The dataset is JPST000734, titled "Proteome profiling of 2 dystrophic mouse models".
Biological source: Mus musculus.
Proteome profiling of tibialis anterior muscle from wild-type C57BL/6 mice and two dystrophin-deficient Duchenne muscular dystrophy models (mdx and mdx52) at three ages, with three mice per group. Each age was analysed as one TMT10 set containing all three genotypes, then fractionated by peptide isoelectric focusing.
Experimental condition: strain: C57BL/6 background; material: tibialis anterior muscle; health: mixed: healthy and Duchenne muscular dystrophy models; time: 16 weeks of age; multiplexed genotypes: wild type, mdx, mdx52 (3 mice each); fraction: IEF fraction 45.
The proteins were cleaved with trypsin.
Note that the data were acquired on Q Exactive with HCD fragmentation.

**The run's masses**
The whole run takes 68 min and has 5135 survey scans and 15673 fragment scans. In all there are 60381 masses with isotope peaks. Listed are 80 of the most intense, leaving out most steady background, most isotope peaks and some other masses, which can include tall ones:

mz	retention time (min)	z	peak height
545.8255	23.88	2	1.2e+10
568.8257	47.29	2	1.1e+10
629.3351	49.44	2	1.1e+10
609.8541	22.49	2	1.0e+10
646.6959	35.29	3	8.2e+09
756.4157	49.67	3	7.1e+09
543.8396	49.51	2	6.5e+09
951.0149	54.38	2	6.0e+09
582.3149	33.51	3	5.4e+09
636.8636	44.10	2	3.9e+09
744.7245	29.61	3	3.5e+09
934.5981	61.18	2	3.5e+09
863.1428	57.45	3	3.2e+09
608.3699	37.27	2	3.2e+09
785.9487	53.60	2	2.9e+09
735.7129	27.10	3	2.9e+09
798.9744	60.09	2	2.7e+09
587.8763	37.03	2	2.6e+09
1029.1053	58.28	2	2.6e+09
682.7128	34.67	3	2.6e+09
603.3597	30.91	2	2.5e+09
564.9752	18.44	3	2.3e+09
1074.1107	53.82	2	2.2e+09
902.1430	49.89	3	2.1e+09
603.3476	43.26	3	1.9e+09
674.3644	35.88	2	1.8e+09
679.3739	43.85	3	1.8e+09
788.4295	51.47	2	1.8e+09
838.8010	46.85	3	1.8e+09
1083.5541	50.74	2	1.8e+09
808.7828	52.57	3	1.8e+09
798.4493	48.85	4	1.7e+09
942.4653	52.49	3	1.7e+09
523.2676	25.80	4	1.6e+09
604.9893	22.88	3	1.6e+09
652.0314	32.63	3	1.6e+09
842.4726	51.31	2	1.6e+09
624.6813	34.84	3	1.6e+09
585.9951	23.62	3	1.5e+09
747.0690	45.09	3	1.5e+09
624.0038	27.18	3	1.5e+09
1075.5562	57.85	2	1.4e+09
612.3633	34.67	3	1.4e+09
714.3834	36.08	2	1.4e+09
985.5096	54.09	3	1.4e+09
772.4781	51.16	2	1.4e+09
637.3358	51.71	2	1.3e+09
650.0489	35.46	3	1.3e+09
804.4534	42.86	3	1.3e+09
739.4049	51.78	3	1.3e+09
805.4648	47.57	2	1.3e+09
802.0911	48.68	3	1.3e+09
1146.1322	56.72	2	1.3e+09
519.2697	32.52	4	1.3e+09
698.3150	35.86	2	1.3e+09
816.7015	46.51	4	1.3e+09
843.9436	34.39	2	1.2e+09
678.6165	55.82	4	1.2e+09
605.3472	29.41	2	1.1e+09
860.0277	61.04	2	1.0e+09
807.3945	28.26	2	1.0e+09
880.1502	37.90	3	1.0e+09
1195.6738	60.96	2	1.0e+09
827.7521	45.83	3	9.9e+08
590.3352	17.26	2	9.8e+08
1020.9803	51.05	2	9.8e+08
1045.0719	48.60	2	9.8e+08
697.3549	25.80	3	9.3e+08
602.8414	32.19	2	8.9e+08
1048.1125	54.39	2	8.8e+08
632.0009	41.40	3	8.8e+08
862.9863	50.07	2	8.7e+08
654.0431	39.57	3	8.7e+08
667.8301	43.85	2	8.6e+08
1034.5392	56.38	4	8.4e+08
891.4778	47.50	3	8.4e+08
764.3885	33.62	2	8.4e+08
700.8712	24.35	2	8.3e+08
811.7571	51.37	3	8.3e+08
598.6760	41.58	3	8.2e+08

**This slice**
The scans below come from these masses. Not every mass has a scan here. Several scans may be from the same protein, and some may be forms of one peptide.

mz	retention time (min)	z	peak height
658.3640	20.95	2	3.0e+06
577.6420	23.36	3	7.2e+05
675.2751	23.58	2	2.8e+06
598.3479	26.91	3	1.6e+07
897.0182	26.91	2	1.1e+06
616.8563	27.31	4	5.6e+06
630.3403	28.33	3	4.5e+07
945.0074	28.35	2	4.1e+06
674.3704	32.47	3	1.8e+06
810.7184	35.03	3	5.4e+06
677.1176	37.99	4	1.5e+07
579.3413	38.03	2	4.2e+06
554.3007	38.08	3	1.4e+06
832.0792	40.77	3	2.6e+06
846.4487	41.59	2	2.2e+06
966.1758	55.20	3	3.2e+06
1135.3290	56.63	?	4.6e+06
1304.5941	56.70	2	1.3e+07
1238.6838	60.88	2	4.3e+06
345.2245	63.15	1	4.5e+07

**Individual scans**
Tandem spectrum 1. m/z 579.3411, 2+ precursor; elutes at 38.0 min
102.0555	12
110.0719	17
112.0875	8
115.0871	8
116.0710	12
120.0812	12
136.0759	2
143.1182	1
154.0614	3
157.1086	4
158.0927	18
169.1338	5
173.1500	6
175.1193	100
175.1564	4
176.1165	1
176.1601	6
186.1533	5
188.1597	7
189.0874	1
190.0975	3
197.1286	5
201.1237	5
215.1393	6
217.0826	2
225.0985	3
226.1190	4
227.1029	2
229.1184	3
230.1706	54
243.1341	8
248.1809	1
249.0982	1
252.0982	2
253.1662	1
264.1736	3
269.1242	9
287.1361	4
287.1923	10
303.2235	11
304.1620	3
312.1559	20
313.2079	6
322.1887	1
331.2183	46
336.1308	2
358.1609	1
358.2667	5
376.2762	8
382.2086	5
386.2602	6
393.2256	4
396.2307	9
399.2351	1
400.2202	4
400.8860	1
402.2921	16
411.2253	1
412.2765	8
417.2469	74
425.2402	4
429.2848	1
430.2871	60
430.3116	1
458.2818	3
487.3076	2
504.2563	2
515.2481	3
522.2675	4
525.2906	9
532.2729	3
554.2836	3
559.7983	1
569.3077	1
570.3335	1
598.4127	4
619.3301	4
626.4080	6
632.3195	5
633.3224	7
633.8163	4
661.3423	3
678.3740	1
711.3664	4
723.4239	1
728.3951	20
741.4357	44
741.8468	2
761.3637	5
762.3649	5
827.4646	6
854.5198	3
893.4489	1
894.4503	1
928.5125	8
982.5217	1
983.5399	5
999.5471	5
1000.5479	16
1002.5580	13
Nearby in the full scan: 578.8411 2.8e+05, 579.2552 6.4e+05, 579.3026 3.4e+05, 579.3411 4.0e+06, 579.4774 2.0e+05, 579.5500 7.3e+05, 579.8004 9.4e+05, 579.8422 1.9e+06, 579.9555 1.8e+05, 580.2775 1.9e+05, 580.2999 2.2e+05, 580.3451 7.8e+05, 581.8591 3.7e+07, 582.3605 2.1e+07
Matched peaks:
102.06 immonium E
112.09 immonium R-NH3
157.11 y1-H2O
158.09 y1-NH3
169.13 int(VP-CO)
175.12 y1
197.13 int(VP)
201.12 int(DL-CO)
215.14 int(LE-CO)
229.12 int(DL)
230.17 tag ion
243.13 int(LE)
287.14 y2-NH3
303.22 a1
304.16 y2
312.16 int(PVD)
331.22 b1
358.16 int(DLE)
399.24 y3-H2O
400.22 y3-NH3
402.29 a2
411.23 int(VPVD)
412.28 b2-H2O
417.25 y3
425.24 int(PVDL)
430.29 b2
515.25 y4-NH3
532.27 y4
554.28 int(PVDLE)
570.33 p-H2O^2
598.41 a4
626.41 b4
711.37 y6-NH3
723.42 b5-H2O
728.40 y6
741.44 b5
827.46 y7
854.52 b6
Ranked matches:
#1 (tmt)-TVPVDLER | 99%
From: Prickle planar cell polarity protein 3 (Prickle3, Q80VL3)

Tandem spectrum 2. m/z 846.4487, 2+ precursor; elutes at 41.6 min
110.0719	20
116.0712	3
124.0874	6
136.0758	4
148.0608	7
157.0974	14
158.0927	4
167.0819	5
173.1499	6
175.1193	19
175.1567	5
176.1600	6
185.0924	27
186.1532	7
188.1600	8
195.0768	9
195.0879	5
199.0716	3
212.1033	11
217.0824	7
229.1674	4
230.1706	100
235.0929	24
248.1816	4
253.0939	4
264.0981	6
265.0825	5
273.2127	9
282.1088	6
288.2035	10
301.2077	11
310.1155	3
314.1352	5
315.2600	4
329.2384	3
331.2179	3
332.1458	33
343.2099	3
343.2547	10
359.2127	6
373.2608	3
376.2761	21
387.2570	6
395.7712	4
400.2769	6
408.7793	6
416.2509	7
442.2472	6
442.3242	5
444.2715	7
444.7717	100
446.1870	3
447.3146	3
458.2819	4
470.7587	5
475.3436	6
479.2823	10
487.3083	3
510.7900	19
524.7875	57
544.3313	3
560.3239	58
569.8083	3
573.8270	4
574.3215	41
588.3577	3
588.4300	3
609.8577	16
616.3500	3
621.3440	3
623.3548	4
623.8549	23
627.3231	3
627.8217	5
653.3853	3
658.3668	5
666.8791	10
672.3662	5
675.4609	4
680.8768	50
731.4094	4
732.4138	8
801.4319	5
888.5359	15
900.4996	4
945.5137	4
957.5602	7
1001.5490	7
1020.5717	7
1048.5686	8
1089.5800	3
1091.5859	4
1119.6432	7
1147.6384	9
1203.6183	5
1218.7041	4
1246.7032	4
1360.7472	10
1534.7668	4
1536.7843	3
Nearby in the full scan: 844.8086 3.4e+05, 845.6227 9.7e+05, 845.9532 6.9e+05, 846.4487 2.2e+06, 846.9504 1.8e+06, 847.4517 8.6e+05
Matched peaks:
148.06 y1
217.08 y2-H2O
230.17 tag ion
235.09 y2
314.14 y3-H2O
332.15 y3
416.25 b1
446.19 y4
574.32 b5^2
623.85 b6^2
672.37 b7-NH3^2
680.88 b7^2
888.54 b3
1020.57 a4
1048.57 b4
1119.64 a5
1147.64 b5
1218.70 a6
1246.70 b6
1360.75 b7
Ranked matches:
#1 (tmt)-WK(tmt)DC(cam)VVNPSE | 99%
From: Threonine synthase-like 2 (Thnsl2, Q80W22)

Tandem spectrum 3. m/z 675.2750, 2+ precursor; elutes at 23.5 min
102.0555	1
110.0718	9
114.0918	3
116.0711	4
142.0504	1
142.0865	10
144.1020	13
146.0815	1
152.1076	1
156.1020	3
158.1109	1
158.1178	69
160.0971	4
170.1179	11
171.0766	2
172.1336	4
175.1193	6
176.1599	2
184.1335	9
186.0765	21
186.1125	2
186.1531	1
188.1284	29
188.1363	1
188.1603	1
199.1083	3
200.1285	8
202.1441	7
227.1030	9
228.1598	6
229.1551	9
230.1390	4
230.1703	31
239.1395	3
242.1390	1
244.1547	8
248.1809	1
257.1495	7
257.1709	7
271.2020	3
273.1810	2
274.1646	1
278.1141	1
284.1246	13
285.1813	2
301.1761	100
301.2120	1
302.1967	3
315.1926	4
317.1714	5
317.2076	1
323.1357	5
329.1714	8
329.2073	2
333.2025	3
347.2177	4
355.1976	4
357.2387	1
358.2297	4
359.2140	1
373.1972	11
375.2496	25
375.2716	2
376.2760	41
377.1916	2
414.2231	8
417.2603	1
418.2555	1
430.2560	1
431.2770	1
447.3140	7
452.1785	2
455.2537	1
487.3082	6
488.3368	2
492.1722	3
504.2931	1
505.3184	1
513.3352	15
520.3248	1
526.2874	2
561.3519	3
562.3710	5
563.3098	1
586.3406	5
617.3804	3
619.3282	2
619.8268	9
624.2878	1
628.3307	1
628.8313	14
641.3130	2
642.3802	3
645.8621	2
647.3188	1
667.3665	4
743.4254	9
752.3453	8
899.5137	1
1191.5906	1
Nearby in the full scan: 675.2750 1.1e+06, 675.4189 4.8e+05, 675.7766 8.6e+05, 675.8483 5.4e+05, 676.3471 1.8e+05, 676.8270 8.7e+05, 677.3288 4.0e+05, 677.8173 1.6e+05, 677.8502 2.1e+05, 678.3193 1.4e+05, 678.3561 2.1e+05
Matched peaks: no assignments
Ranked matches: none found

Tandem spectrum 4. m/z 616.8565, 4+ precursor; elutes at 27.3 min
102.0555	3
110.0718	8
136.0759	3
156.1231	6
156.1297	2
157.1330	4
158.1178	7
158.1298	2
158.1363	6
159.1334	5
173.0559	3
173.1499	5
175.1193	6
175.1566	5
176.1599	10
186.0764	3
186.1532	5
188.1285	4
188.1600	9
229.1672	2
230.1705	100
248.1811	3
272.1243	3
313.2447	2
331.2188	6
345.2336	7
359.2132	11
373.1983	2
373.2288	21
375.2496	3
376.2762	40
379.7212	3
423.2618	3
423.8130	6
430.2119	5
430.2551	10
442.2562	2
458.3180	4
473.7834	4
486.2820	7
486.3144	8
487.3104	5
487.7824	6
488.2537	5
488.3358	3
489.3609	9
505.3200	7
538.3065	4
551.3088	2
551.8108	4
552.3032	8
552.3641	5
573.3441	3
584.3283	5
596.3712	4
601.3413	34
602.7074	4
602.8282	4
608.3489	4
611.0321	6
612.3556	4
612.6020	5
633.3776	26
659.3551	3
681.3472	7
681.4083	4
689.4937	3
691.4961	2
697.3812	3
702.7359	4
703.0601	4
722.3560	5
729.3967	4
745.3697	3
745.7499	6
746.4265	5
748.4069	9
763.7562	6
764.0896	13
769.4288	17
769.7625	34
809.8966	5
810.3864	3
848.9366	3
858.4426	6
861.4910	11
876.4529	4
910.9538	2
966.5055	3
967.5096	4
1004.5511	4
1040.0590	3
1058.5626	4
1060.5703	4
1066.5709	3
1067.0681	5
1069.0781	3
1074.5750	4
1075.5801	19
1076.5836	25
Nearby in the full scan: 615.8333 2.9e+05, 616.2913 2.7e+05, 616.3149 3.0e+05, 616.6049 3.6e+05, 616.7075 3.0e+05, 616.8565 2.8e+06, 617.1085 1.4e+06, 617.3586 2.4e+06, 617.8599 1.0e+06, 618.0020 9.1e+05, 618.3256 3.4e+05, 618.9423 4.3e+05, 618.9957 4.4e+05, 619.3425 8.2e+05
Matched peaks:
102.06 immonium E
230.17 tag ion
331.22 a1
359.21 b1
376.28 y1
423.26 b3^2
423.81 y3^2
487.78 b4^2
488.25 b2
488.34 y4^2
489.36 y2
552.30 b5^2
552.36 y5^2
612.36 p-H2O^4
612.60 p-NH3^4
659.36 b10^3
681.35 b7^2
681.41 y7^2
702.74 y11^3
745.37 b8^2
809.90 b9^2
Ranked matches:
#1 (tmt)-EEK(tmt)EEEEQEK(tmt)LK(tmt) | 99%
From: Caldesmon 1 (Cald1, E9QA15)

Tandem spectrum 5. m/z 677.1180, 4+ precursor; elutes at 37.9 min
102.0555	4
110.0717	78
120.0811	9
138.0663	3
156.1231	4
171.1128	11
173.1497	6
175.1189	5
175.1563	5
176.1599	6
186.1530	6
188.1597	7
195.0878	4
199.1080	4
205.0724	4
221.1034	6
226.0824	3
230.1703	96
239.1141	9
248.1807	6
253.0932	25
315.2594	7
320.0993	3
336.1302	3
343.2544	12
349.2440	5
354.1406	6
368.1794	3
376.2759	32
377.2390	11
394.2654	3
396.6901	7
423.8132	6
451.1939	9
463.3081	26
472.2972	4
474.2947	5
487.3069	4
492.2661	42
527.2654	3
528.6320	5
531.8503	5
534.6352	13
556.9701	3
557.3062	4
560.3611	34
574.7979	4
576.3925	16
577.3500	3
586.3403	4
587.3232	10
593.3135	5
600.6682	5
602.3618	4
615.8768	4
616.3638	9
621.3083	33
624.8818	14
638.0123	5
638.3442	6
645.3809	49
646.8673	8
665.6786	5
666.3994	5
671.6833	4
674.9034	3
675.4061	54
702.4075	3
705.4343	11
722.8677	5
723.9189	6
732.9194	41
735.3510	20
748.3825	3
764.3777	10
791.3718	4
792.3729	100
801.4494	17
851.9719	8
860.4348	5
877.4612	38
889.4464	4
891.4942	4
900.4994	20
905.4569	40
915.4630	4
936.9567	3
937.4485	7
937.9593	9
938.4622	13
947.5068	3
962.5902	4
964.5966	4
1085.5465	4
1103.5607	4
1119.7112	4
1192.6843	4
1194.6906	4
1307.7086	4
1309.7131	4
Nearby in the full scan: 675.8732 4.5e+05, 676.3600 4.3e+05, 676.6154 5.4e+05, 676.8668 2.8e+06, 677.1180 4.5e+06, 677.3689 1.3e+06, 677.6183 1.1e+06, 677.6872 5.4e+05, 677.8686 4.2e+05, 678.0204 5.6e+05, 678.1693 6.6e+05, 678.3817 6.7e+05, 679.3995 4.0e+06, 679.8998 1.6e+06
Matched peaks:
102.06 immonium E
110.07 immonium H
120.08 immonium F
171.11 int(GL)
199.11 int(PT)
221.10 int(TH-H2O)
230.17 tag ion
239.11 int(TH)
253.09 int(HD)
336.13 int(THD-H2O)
349.24 a1
354.14 int(THD)
376.28 y1
377.24 b1
451.19 int(PTHD)
463.31 y2
487.31 int(K(tmt)E)
492.27 b2
531.85 y5^2
534.64 y10^3
560.36 y6^2
576.39 y3
593.31 a3
600.67 y12^3
615.88 y7-H2O^2
616.36 y7-NH3^2
621.31 b3
624.88 y7^2
645.38 int(TEGK(tmt))
666.40 y8-H2O^2
675.41 y8^2
705.43 y4
723.92 y9-H2O^2
732.92 y9^2
735.35 b4
764.38 a5
792.37 b5
801.45 y10^2
851.97 y11^2
877.46 a6
891.49 y12-H2O^2
900.50 y12^2
905.46 b6
1085.55 b8-H2O
1103.56 b8
1119.71 y6
Ranked matches:
#1 (tmt)-FDENGLPTHDTEGK(tmt)ELSK(tmt) at M+1 | 99%
From: Cysteine--tRNA ligase, cytoplasmic (Cars1, Q9ER72)

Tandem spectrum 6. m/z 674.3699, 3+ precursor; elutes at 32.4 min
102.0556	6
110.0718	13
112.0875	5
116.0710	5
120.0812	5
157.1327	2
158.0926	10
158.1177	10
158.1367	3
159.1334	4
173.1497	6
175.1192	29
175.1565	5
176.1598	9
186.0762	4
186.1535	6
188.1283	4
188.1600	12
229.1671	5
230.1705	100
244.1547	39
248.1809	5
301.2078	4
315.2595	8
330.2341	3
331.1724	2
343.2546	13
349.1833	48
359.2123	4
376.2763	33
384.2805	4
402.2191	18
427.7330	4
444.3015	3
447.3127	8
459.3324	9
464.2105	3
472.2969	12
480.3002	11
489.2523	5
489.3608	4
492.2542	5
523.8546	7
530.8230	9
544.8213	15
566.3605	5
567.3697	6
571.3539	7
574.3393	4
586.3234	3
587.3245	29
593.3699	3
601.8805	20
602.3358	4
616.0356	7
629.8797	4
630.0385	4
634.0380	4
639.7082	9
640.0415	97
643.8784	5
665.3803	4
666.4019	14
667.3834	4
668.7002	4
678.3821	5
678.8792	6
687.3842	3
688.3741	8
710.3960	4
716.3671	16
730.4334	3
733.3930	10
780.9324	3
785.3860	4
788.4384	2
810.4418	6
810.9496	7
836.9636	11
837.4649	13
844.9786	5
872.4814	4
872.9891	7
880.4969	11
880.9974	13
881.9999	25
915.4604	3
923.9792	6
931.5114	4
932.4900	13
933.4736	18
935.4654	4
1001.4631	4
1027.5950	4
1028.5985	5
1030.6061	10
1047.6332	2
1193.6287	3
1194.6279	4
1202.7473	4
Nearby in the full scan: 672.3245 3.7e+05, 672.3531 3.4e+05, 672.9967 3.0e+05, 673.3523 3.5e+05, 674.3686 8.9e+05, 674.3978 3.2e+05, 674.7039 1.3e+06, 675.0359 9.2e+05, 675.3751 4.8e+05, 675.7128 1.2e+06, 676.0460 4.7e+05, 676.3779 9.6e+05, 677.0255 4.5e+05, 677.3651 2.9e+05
Matched peaks:
102.06 immonium E
112.09 immonium R-NH3
158.09 y1-NH3
175.12 y1
230.17 tag ion
331.17 y3-H2O
349.18 y3
402.22 b2
464.21 y4
480.30 b5^2
489.25 b3
544.82 b6^2
574.34 a4
602.34 b4
643.88 b8^2
668.70 p-NH3^3
678.38 b9-H2O^2
678.88 b9-NH3^2
687.38 b9^2
810.44 y13^2
810.95 y13^2+i
836.96 b12^2
837.46 b12^2+i
915.46 y9-H2O
933.47 y9
Ranked matches:
#1 (tmt)-GDSLK(tmt)EPTSIADSSR | 99%
From: Palmitoyltransferase ZDHHC5 (Zdhhc5, Q8VDZ4)

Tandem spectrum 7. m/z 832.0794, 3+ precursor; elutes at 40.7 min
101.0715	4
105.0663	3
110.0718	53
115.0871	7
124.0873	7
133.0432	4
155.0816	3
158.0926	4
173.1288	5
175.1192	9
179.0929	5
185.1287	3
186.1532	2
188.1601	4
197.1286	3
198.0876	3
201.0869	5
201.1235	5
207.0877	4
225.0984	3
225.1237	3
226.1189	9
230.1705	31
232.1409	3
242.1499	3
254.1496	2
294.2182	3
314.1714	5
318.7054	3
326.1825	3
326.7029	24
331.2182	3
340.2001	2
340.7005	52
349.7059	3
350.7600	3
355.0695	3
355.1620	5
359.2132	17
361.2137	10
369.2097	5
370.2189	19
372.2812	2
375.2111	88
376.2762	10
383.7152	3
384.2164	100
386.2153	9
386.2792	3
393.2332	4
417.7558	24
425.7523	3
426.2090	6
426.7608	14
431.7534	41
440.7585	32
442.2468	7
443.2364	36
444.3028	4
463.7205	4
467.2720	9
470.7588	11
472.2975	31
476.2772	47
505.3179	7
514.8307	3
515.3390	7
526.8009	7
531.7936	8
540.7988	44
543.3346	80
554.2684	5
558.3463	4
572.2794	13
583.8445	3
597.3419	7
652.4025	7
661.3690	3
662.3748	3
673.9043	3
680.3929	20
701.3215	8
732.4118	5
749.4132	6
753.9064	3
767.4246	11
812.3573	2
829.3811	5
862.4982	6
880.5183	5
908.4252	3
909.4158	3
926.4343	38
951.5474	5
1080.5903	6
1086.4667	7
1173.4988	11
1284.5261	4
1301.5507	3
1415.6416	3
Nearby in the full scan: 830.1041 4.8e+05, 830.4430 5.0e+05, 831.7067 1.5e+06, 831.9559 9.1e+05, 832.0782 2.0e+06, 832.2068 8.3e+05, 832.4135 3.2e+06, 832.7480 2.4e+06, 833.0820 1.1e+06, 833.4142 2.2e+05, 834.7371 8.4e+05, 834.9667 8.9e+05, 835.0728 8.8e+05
Matched peaks:
101.07 immonium Q
110.07 immonium H
133.04 immonium C(cam)
155.08 int(GP)
158.09 y1-NH3
173.13 int(SL-CO)
175.12 y1
185.13 int(LA)
201.09 int(AE)
201.12 int(SL)
207.09 int(HS-H2O)
225.10 int(HS)
226.12 int(PQ)
230.17 tag ion
232.14 y2
242.15 int(LQ)
314.17 int(LAE)
331.22 a1
340.70 b4^2
355.16 int(PQE)
359.21 b1
375.21 b5-H2O^2
384.22 b5^2
386.22 y4
426.21 y5-NH3
431.75 b6-H2O^2
440.76 b6^2
443.24 y5
444.30 a2
463.72 y9^2
467.27 b7-H2O^2
472.30 b2
476.28 b7^2
515.34 a3
531.79 b8-H2O^2
540.80 b8^2
543.33 b3
554.27 y6-H2O
572.28 y6
597.34 b9^2
652.40 a4
661.37 b10^2
680.39 b4
701.32 y7
749.41 b5-H2O
767.42 b5
812.36 y8-NH3
829.38 y8
862.50 b6-H2O
880.52 b6
908.43 y9-H2O
909.42 y9-NH3
926.43 y9
951.55 b7
1080.59 b8
1086.47 y10
1173.50 y11
1284.53 y12-NH3
1301.55 y12
Ranked matches:
#1 (tmt)-ELAHSLAELQSC(cam)PQEEGPGGR | 99%
From: Smoothelin (Smtn, Q921U8)

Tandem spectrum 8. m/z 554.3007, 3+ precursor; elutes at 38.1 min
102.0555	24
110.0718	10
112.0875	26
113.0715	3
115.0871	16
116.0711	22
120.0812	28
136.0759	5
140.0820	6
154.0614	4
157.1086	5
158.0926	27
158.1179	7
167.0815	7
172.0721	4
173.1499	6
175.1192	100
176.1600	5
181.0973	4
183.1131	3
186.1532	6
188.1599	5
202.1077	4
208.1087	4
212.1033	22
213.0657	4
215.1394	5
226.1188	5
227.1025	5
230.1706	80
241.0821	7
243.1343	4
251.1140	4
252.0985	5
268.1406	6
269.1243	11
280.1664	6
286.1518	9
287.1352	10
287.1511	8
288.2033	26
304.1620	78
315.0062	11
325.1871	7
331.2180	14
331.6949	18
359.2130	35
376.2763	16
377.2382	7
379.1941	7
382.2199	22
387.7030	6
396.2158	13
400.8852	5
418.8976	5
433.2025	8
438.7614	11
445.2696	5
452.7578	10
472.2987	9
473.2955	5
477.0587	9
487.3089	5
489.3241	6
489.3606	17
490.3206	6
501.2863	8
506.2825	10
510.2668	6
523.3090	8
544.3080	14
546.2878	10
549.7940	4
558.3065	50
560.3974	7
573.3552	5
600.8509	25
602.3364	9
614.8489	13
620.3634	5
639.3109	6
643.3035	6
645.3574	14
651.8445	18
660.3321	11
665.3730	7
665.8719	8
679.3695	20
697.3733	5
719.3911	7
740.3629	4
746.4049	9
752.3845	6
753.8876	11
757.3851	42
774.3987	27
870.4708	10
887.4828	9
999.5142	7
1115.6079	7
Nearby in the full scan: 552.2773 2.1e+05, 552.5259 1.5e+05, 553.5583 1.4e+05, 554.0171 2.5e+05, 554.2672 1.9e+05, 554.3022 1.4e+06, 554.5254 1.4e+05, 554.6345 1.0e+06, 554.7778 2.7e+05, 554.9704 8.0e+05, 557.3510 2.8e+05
Matched peaks:
102.06 immonium E
112.09 immonium R-NH3
120.08 immonium F
157.11 y1-H2O
158.09 y1-NH3
175.12 y1
212.10 int(PN)
215.14 int(EL-CO)
230.17 tag ion
243.13 int(EL)
286.15 y2-H2O
287.14 y2-NH3
304.16 y2
325.19 int(LPN)
331.22 a1
331.69 b3^2
359.21 b1
379.19 y6^2
387.70 b4-NH3^2
396.22 b4^2
433.20 y3
452.76 b5^2
501.29 b6^2
506.28 b2
546.29 y4
549.79 b7-NH3^2
558.31 b7^2
614.85 b8^2
643.30 y5-NH3
645.36 b3-NH3
651.84 y10^2
660.33 y5
679.37 b9^2
740.36 y6-NH3
757.39 y6
774.40 b4-NH3
870.47 y7
887.48 b5-NH3
999.51 y8
1115.61 b7
Ranked matches:
#1 (tmt)-EFRELPNIEER | 99%
From: Collagen alpha-3(VI) chain (Col6a3, E9PWQ3)

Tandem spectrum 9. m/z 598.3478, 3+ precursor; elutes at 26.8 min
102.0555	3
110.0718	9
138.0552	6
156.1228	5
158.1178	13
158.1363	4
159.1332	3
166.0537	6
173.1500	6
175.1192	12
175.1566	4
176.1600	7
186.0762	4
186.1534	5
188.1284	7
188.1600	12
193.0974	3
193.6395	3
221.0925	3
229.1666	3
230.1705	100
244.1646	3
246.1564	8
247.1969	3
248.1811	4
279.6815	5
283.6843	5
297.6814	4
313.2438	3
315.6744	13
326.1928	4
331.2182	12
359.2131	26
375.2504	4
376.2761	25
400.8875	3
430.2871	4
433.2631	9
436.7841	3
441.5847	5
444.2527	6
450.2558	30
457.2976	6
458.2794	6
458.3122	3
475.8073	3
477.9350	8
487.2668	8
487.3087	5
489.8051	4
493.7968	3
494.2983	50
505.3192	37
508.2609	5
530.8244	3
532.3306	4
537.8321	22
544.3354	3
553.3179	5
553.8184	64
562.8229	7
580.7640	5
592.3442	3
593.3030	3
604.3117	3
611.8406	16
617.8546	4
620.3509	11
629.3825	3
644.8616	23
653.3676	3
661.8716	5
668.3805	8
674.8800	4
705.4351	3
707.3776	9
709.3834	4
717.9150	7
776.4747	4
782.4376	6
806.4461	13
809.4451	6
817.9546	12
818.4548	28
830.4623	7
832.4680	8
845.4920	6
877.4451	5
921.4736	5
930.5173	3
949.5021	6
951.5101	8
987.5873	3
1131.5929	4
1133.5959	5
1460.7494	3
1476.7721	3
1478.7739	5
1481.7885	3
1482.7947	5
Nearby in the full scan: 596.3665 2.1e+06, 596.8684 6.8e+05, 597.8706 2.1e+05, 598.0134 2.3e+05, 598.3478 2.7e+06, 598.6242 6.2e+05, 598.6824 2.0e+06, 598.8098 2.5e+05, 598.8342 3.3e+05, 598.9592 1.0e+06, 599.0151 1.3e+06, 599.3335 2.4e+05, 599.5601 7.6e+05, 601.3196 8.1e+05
Matched peaks:
102.06 immonium E
230.17 tag ion
331.22 a1
359.21 b1
376.28 y1
430.29 a2
436.78 b4^2
458.28 b2
487.31 a3
494.30 b5^2
505.32 y2
592.34 p-H2O^3
620.35 y3
629.38 int(VGK(tmt)D)
644.86 b8^2
668.38 y8^2
707.38 y4
709.38 b9^2
717.92 y9^2
806.45 y5
921.47 y6
987.59 b5
Ranked matches:
#1 (tmt)-EVGK(tmt)DVSDEK(tmt) | 99%
From: Citrate synthase, mitochondrial (Cs, Q9CZU6)

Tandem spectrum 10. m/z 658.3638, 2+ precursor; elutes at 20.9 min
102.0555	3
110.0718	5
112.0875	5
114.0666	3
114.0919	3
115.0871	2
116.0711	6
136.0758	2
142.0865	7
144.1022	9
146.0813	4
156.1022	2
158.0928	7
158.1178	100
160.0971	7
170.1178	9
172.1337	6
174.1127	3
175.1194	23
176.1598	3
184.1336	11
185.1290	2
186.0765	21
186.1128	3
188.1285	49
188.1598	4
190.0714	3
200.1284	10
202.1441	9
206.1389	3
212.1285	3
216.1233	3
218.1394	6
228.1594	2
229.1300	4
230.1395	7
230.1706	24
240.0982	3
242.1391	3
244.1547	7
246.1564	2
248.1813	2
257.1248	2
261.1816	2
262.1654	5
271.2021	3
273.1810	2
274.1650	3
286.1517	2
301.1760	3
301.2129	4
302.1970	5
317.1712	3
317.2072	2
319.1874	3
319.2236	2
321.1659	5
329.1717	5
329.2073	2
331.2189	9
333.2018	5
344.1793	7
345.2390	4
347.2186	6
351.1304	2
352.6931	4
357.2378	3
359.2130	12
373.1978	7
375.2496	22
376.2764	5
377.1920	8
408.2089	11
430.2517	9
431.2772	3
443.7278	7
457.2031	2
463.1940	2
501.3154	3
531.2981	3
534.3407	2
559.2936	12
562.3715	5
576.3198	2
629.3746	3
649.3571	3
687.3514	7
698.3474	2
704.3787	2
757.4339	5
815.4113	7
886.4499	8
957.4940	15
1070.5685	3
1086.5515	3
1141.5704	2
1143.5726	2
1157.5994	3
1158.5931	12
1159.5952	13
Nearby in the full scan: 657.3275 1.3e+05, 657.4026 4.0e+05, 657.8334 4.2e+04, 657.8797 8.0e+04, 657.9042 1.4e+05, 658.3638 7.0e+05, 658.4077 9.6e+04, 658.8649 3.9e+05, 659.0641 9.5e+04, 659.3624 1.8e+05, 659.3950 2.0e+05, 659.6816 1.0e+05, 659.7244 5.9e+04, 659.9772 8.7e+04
Matched peaks:
102.06 immonium E
112.09 immonium R-NH3
158.09 y1-NH3
175.12 y1
229.13 y2-NH3
230.17 tag ion
246.16 y2
331.22 a1
359.21 b1
430.25 b2
501.32 y5
531.30 a3
559.29 b3
629.37 y6
649.36 p-H2O^2
687.35 b4
757.43 y7
815.41 b5
886.45 b6
957.49 b7
1070.57 b8
Ranked matches:
#1 (tmt)-EAEQQAALAR | 99%
From: Smoothelin (Smtn, Q921U8)

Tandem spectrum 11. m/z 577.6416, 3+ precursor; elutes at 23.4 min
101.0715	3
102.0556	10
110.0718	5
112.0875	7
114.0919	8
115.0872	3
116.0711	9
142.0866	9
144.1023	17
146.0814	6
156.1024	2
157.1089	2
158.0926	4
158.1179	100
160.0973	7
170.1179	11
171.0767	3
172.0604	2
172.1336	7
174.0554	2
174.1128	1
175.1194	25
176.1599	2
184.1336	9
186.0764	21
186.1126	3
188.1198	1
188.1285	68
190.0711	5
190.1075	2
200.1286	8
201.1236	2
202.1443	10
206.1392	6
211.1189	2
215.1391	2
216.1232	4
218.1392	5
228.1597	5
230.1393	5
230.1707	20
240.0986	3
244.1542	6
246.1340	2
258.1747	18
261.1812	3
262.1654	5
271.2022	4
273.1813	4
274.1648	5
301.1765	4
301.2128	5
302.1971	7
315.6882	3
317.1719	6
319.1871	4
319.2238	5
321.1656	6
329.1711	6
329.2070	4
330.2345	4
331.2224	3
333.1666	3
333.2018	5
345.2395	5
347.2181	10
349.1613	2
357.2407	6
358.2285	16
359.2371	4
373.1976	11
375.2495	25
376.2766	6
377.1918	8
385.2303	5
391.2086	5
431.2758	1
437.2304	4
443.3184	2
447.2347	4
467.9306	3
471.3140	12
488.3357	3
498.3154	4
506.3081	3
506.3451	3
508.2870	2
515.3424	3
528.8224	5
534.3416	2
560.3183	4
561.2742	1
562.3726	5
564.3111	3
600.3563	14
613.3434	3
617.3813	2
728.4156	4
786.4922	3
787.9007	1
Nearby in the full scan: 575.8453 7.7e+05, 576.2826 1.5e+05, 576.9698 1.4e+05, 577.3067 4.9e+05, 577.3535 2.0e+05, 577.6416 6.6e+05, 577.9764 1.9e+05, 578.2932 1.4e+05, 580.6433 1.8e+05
Matched peaks:
101.07 immonium Q
102.06 immonium E
112.09 immonium R-NH3
157.11 y1-H2O
158.09 y1-NH3
175.12 y1
230.17 tag ion
258.17 y4^2
315.69 y5^2
330.23 a1
331.22 y2
358.23 b1
385.23 y3-NH3
437.23 y7^2
443.32 a2
471.31 b2
498.32 y4-NH3
515.34 y4
600.36 b3
613.34 y5-NH3
728.42 b4
Ranked matches:
#1 (tmt)-QLEQENEDLARR at M+1 | 99%
From: Myocilin (Myoc, O70624)

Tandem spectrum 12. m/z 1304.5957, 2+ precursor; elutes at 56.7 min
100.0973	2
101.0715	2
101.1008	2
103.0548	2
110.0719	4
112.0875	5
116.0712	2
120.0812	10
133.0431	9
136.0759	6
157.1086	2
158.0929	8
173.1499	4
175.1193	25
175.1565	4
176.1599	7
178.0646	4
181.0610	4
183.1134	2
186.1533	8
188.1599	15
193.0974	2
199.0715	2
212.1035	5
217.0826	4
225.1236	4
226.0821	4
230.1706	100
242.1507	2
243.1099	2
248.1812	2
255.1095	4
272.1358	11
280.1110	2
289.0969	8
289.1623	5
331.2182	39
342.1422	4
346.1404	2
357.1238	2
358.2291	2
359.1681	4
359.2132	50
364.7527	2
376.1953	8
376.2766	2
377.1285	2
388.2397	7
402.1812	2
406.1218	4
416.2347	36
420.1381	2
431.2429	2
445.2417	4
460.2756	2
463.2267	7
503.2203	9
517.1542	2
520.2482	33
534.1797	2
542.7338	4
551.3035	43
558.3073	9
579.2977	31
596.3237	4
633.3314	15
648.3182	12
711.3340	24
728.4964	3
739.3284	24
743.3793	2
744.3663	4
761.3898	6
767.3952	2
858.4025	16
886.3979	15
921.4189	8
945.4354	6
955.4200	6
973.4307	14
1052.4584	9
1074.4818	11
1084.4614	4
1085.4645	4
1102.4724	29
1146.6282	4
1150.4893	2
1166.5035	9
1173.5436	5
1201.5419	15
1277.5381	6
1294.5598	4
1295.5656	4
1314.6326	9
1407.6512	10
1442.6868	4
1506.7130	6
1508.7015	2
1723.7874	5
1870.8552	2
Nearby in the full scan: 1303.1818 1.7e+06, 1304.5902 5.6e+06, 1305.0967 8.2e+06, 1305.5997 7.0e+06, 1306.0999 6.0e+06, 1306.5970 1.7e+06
Matched peaks:
101.07 immonium Q
112.09 immonium R-NH3
120.08 immonium F
133.04 immonium C(cam)
136.08 immonium Y
157.11 y1-H2O
158.09 y1-NH3
175.12 y1
199.07 int(SE-H2O)
217.08 int(SE)
230.17 tag ion
242.15 int(LQ)
243.11 int(QN)
272.14 y2-NH3
289.10 int(C(cam)Q)
289.16 y2
331.22 a1
359.17 y3-NH3
359.21 b1
376.20 y3
388.24 a2
402.18 int(C(cam)QI)
406.12 int(NMC(cam))
416.23 b2
420.14 int(MC(cam)Q)
463.23 y4
503.22 y5-NH3
520.25 y5
534.18 int(QNMC(cam))
551.30 a3
579.30 b3
633.33 y6
711.33 a4
739.33 b4
743.38 y7-H2O
744.37 y7-NH3
761.39 y7
858.40 a5
886.40 b5
921.42 y8
945.44 a6
955.42 b6-H2O
973.43 b6
1052.46 y9
1074.48 a7
1084.46 b7-H2O
1085.46 b7-H2O+i
1102.47 b7
1166.50 y10
1173.54 a8
1201.54 b8
1277.54 y11-NH3
1294.56 y11
1295.57 y11+i
1314.63 b9
1407.65 y12
1442.69 b10
1506.71 y13
Ranked matches:
#1 (tmt)-EGYC(cam)FSEVLQNMC(cam)QIGSSNR | 99%
From: Fibrillin-1 (Fbn1, Q61554)

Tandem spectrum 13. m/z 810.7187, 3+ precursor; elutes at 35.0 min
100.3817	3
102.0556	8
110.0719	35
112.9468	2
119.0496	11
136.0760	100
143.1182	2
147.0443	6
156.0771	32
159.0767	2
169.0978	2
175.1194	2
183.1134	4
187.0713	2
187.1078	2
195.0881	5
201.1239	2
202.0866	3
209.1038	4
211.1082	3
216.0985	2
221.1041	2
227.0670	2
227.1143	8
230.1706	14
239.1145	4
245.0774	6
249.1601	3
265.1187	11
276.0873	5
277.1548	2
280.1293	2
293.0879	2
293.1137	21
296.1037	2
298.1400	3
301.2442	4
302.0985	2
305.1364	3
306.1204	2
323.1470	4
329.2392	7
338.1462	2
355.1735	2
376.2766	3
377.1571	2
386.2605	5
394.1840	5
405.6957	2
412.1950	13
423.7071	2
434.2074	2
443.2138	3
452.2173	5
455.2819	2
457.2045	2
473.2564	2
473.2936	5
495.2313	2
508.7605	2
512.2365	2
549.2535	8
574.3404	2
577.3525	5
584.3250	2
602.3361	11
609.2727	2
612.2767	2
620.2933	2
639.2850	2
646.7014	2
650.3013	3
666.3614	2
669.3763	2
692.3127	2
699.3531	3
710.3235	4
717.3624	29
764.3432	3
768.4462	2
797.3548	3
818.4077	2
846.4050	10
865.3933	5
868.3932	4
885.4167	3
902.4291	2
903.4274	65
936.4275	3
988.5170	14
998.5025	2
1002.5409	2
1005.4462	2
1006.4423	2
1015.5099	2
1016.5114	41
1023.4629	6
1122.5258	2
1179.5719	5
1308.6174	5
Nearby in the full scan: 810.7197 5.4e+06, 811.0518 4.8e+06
Matched peaks:
102.06 immonium E
110.07 immonium H
136.08 immonium Y
156.08 y1
159.08 int(SA)
169.10 int(VS-H2O)
187.07 int(EG)
187.11 int(VS)
195.09 int(HG)
209.10 y2-H2O
216.10 int(TN)
221.10 int(TH-H2O)
227.07 int(ED-H2O)
227.11 y2
230.17 tag ion
239.11 int(TH)
245.08 int(ED)
249.16 int(LY-CO)
265.12 int(YE-CO)
277.15 int(LY)
293.11 int(YE)
301.24 a1
302.10 int(DEG)
323.15 int(HGQ)
329.24 b1
338.15 y3-NH3
355.17 y3
386.26 b2
394.18 y4-H2O
412.20 y4
455.28 b3-H2O
473.29 b3
512.24 y10^2
549.25 y5
574.34 a4
584.33 b4-H2O
602.34 b4
650.30 y6
699.35 b5-H2O
717.36 b5
764.34 y7
818.41 a6
846.41 b6
865.39 y8
885.42 b7-H2O
903.43 b7
936.43 y9
988.52 a8
998.50 b8-H2O
1005.45 y10-H2O
1006.44 y10-NH3
1016.51 b8
1023.46 y10
1122.53 y11
1179.57 b9
1308.62 b10
Ranked matches:
#1 (tmt)-VGSEDEGLYEVSATNTHGQAH | 99%
From: Striated muscle-specific serine/threonine-protein kinase (Speg, Q62407)

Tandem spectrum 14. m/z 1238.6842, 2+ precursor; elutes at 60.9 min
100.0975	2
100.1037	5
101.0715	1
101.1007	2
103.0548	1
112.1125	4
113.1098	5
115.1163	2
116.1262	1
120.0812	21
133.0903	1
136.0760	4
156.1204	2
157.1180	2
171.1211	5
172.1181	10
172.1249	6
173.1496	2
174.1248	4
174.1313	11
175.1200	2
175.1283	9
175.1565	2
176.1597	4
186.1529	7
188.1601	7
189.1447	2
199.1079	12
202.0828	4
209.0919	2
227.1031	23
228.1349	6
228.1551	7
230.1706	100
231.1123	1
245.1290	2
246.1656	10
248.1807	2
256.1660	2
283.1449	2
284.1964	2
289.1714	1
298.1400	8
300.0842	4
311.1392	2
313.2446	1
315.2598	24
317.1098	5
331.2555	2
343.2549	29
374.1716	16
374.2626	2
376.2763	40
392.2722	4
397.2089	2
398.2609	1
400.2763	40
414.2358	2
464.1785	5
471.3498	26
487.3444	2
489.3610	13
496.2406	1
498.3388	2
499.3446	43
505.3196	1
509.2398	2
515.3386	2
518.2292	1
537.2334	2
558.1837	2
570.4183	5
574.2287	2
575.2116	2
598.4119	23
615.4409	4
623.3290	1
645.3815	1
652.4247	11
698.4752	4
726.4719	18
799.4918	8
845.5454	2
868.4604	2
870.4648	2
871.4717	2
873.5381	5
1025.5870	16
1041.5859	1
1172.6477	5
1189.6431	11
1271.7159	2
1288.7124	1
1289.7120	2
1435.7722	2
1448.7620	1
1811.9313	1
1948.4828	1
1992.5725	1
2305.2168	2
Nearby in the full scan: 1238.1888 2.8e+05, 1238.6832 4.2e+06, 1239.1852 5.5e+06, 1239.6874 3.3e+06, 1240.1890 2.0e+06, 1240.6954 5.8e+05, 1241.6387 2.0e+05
Matched peaks:
101.07 immonium Q
120.08 immonium F
136.08 immonium Y
202.08 int(SN)
228.13 int(VQ)
230.17 tag ion
256.17 int(GVV)
283.14 int(FY-CO)
311.14 int(FY)
315.26 a1
317.11 int(SND)
343.25 b1
376.28 y1
400.28 b2
464.18 int(FSND)
471.35 a3
489.36 y2
499.34 b3
537.23 int(FP(ox)EF)
570.42 a4
598.41 b4
652.42 y3
698.48 a5
726.47 b5
799.49 y4
845.55 a6
873.54 b6
1041.59 y6
1189.64 b9
1288.71 b10
1289.71 b10+i
1435.77 b11
Ranked matches:
#1 (tmt)-IGVVQFSNDVFP(ox)EFYLK(tmt) | 70%
From: Collagen alpha-3(VI) chain (Col6a3, E9PWQ3), if the peptide is right

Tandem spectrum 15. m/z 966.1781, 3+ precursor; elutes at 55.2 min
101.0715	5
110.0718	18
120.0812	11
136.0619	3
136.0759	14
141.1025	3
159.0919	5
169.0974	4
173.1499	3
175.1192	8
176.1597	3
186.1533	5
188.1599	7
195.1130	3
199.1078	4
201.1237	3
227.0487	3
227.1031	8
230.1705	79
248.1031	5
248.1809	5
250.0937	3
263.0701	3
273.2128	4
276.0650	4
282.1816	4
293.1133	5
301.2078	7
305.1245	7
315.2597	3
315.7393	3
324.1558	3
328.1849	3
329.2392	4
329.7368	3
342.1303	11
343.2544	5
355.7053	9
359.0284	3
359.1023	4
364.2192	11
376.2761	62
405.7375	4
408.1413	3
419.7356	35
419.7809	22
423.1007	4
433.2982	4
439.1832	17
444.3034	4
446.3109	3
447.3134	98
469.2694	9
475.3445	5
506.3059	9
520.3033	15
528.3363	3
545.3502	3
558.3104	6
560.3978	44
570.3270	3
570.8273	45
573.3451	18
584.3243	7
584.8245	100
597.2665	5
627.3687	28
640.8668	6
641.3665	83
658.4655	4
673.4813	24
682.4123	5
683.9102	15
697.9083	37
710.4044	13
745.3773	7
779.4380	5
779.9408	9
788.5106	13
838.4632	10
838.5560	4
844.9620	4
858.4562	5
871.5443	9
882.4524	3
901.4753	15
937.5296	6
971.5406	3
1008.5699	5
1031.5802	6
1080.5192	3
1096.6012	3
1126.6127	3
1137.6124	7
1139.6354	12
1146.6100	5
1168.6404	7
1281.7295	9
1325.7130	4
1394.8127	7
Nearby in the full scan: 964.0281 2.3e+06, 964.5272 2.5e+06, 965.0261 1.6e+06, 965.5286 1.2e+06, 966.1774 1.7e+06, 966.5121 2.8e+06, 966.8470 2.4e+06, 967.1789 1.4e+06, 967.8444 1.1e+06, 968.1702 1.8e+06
Matched peaks:
136.08 immonium Y
159.09 immonium W
230.17 tag ion
263.07 int(M(ox)D)
273.21 a1
276.07 int(DC(cam))
293.11 int(YE)
301.21 b1
329.74 b2^2
376.28 y1
408.14 int(YED)
423.10 int(DC(cam)M(ox))
447.31 y2
520.30 b4^2
560.40 y3
584.82 b5^2
641.37 b6^2
658.47 b2
673.48 y4
697.91 b7^2
779.44 b8^2
779.94 b8^2+i
788.51 y5
871.54 y6-CH4SO
901.48 b10^2
1031.58 y7-CH4SO
1146.61 y8-CH4SO
1168.64 b5
1281.73 b6
1394.81 b7
Ranked matches:
#1 (tmt)-AK(tmt)YW(diox)ELIYEDC(cam)M(ox)DLIAK(tmt) | 90%
From: Citrate synthase, mitochondrial (Cs, Q9CZU6)

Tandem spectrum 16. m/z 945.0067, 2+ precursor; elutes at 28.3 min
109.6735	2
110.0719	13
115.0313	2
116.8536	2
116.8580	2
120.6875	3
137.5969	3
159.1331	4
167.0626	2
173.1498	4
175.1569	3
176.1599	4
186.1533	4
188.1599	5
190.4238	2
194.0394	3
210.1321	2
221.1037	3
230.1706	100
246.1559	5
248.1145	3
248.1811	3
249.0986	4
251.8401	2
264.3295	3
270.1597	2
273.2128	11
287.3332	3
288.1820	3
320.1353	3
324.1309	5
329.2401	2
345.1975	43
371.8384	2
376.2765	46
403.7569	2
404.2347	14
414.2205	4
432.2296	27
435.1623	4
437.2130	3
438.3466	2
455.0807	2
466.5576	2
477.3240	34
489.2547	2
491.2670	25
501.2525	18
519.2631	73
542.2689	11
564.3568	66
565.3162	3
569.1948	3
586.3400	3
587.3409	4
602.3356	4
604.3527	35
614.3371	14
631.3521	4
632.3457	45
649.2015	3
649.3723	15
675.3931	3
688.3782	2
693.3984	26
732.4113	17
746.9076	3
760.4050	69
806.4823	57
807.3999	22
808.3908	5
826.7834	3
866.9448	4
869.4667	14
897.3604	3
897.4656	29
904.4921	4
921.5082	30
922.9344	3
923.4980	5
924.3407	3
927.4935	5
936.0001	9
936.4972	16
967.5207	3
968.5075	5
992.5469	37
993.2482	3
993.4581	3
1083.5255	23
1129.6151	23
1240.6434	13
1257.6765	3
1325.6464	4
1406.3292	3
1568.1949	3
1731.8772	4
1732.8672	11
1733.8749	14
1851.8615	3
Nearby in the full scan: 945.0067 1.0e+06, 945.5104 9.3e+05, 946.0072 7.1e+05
Matched peaks:
110.07 immonium H
230.17 tag ion
324.13 int(HAD)
345.20 b1
376.28 y1
404.23 a2
414.22 b2-H2O
432.23 b2
437.21 int(HADL)
477.32 y2
491.27 a3
501.25 b3-H2O
519.26 b3
542.27 b8^2
564.36 y3
604.35 a4
614.34 b4-H2O
632.35 b4
675.39 y4-H2O
693.40 y4
732.41 a5
760.41 b5
806.48 y5
869.47 a6
897.47 b6
904.49 y6-NH3
921.51 y6
936.00 p-H2O^2
936.50 p-NH3^2
968.51 b7
992.55 y7
1083.53 b8
1129.62 y8
1240.64 y9-NH3
1257.68 y9
1325.65 b10
Ranked matches:
#1 (tmt)-DSSIQHADLESTK(tmt) | 99%
From: Myocilin (Myoc, O70624)

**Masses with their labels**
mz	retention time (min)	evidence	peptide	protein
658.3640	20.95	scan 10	(tmt)-EAEQQAALAR	Smtn
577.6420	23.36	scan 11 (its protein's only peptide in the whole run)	(tmt)-QLEQENEDLARR at M+1	Myoc (rests on one peptide)
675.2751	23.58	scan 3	unassigned	-
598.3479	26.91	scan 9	(tmt)-EVGK(tmt)DVSDEK(tmt)	Cs
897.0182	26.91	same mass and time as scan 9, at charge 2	(tmt)-EVGK(tmt)DVSDEK(tmt)	Cs
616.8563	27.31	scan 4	(tmt)-EEK(tmt)EEEEQEK(tmt)LK(tmt)	Cald1
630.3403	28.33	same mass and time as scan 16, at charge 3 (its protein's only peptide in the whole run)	(tmt)-DSSIQHADLESTK(tmt)	Myoc (rests on one peptide)
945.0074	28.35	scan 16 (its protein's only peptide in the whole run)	(tmt)-DSSIQHADLESTK(tmt)	Myoc (rests on one peptide)
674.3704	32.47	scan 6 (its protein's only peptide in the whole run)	(tmt)-GDSLK(tmt)EPTSIADSSR	Zdhhc5 (rests on one peptide)
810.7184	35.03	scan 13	(tmt)-VGSEDEGLYEVSATNTHGQAH	Speg
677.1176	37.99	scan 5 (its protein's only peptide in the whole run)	(tmt)-FDENGLPTHDTEGK(tmt)ELSK(tmt) at M+1	Cars1 (rests on one peptide)
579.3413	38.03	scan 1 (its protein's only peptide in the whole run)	(tmt)-TVPVDLER	Prickle3 (rests on one peptide)
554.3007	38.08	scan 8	(tmt)-EFRELPNIEER	Col6a3
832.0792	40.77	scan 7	(tmt)-ELAHSLAELQSC(cam)PQEEGPGGR	Smtn
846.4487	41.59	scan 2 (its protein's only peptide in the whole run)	(tmt)-WK(tmt)DC(cam)VVNPSE	Thnsl2 (rests on one peptide)
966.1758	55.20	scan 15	(tmt)-AK(tmt)YW(diox)ELIYEDC(cam)M(ox)DLIAK(tmt)	Cs
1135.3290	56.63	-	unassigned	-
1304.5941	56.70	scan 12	(tmt)-EGYC(cam)FSEVLQNMC(cam)QIGSSNR	Fbn1
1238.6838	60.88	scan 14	(tmt)-IGVVQFSNDVFP(ox)EFYLK(tmt) (uncertain)	Col6a3, if the peptide is right
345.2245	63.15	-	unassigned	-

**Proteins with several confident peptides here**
- Scans 7 and 10: 2 peptides of Smoothelin (Smtn, Q921U8). These scans cover residues 72-81 and 397-417 of its 923 residues.
- Scans 9 and 15: 2 peptides of Citrate synthase, mitochondrial (Cs, Q9CZU6). These scans cover residues 192-208 and 318-327 of its 464 residues.
- Scans 11 and 16: 2 peptides of Myocilin (Myoc, O70624). These scans cover residues 63-75 and 144-155 of its 490 residues.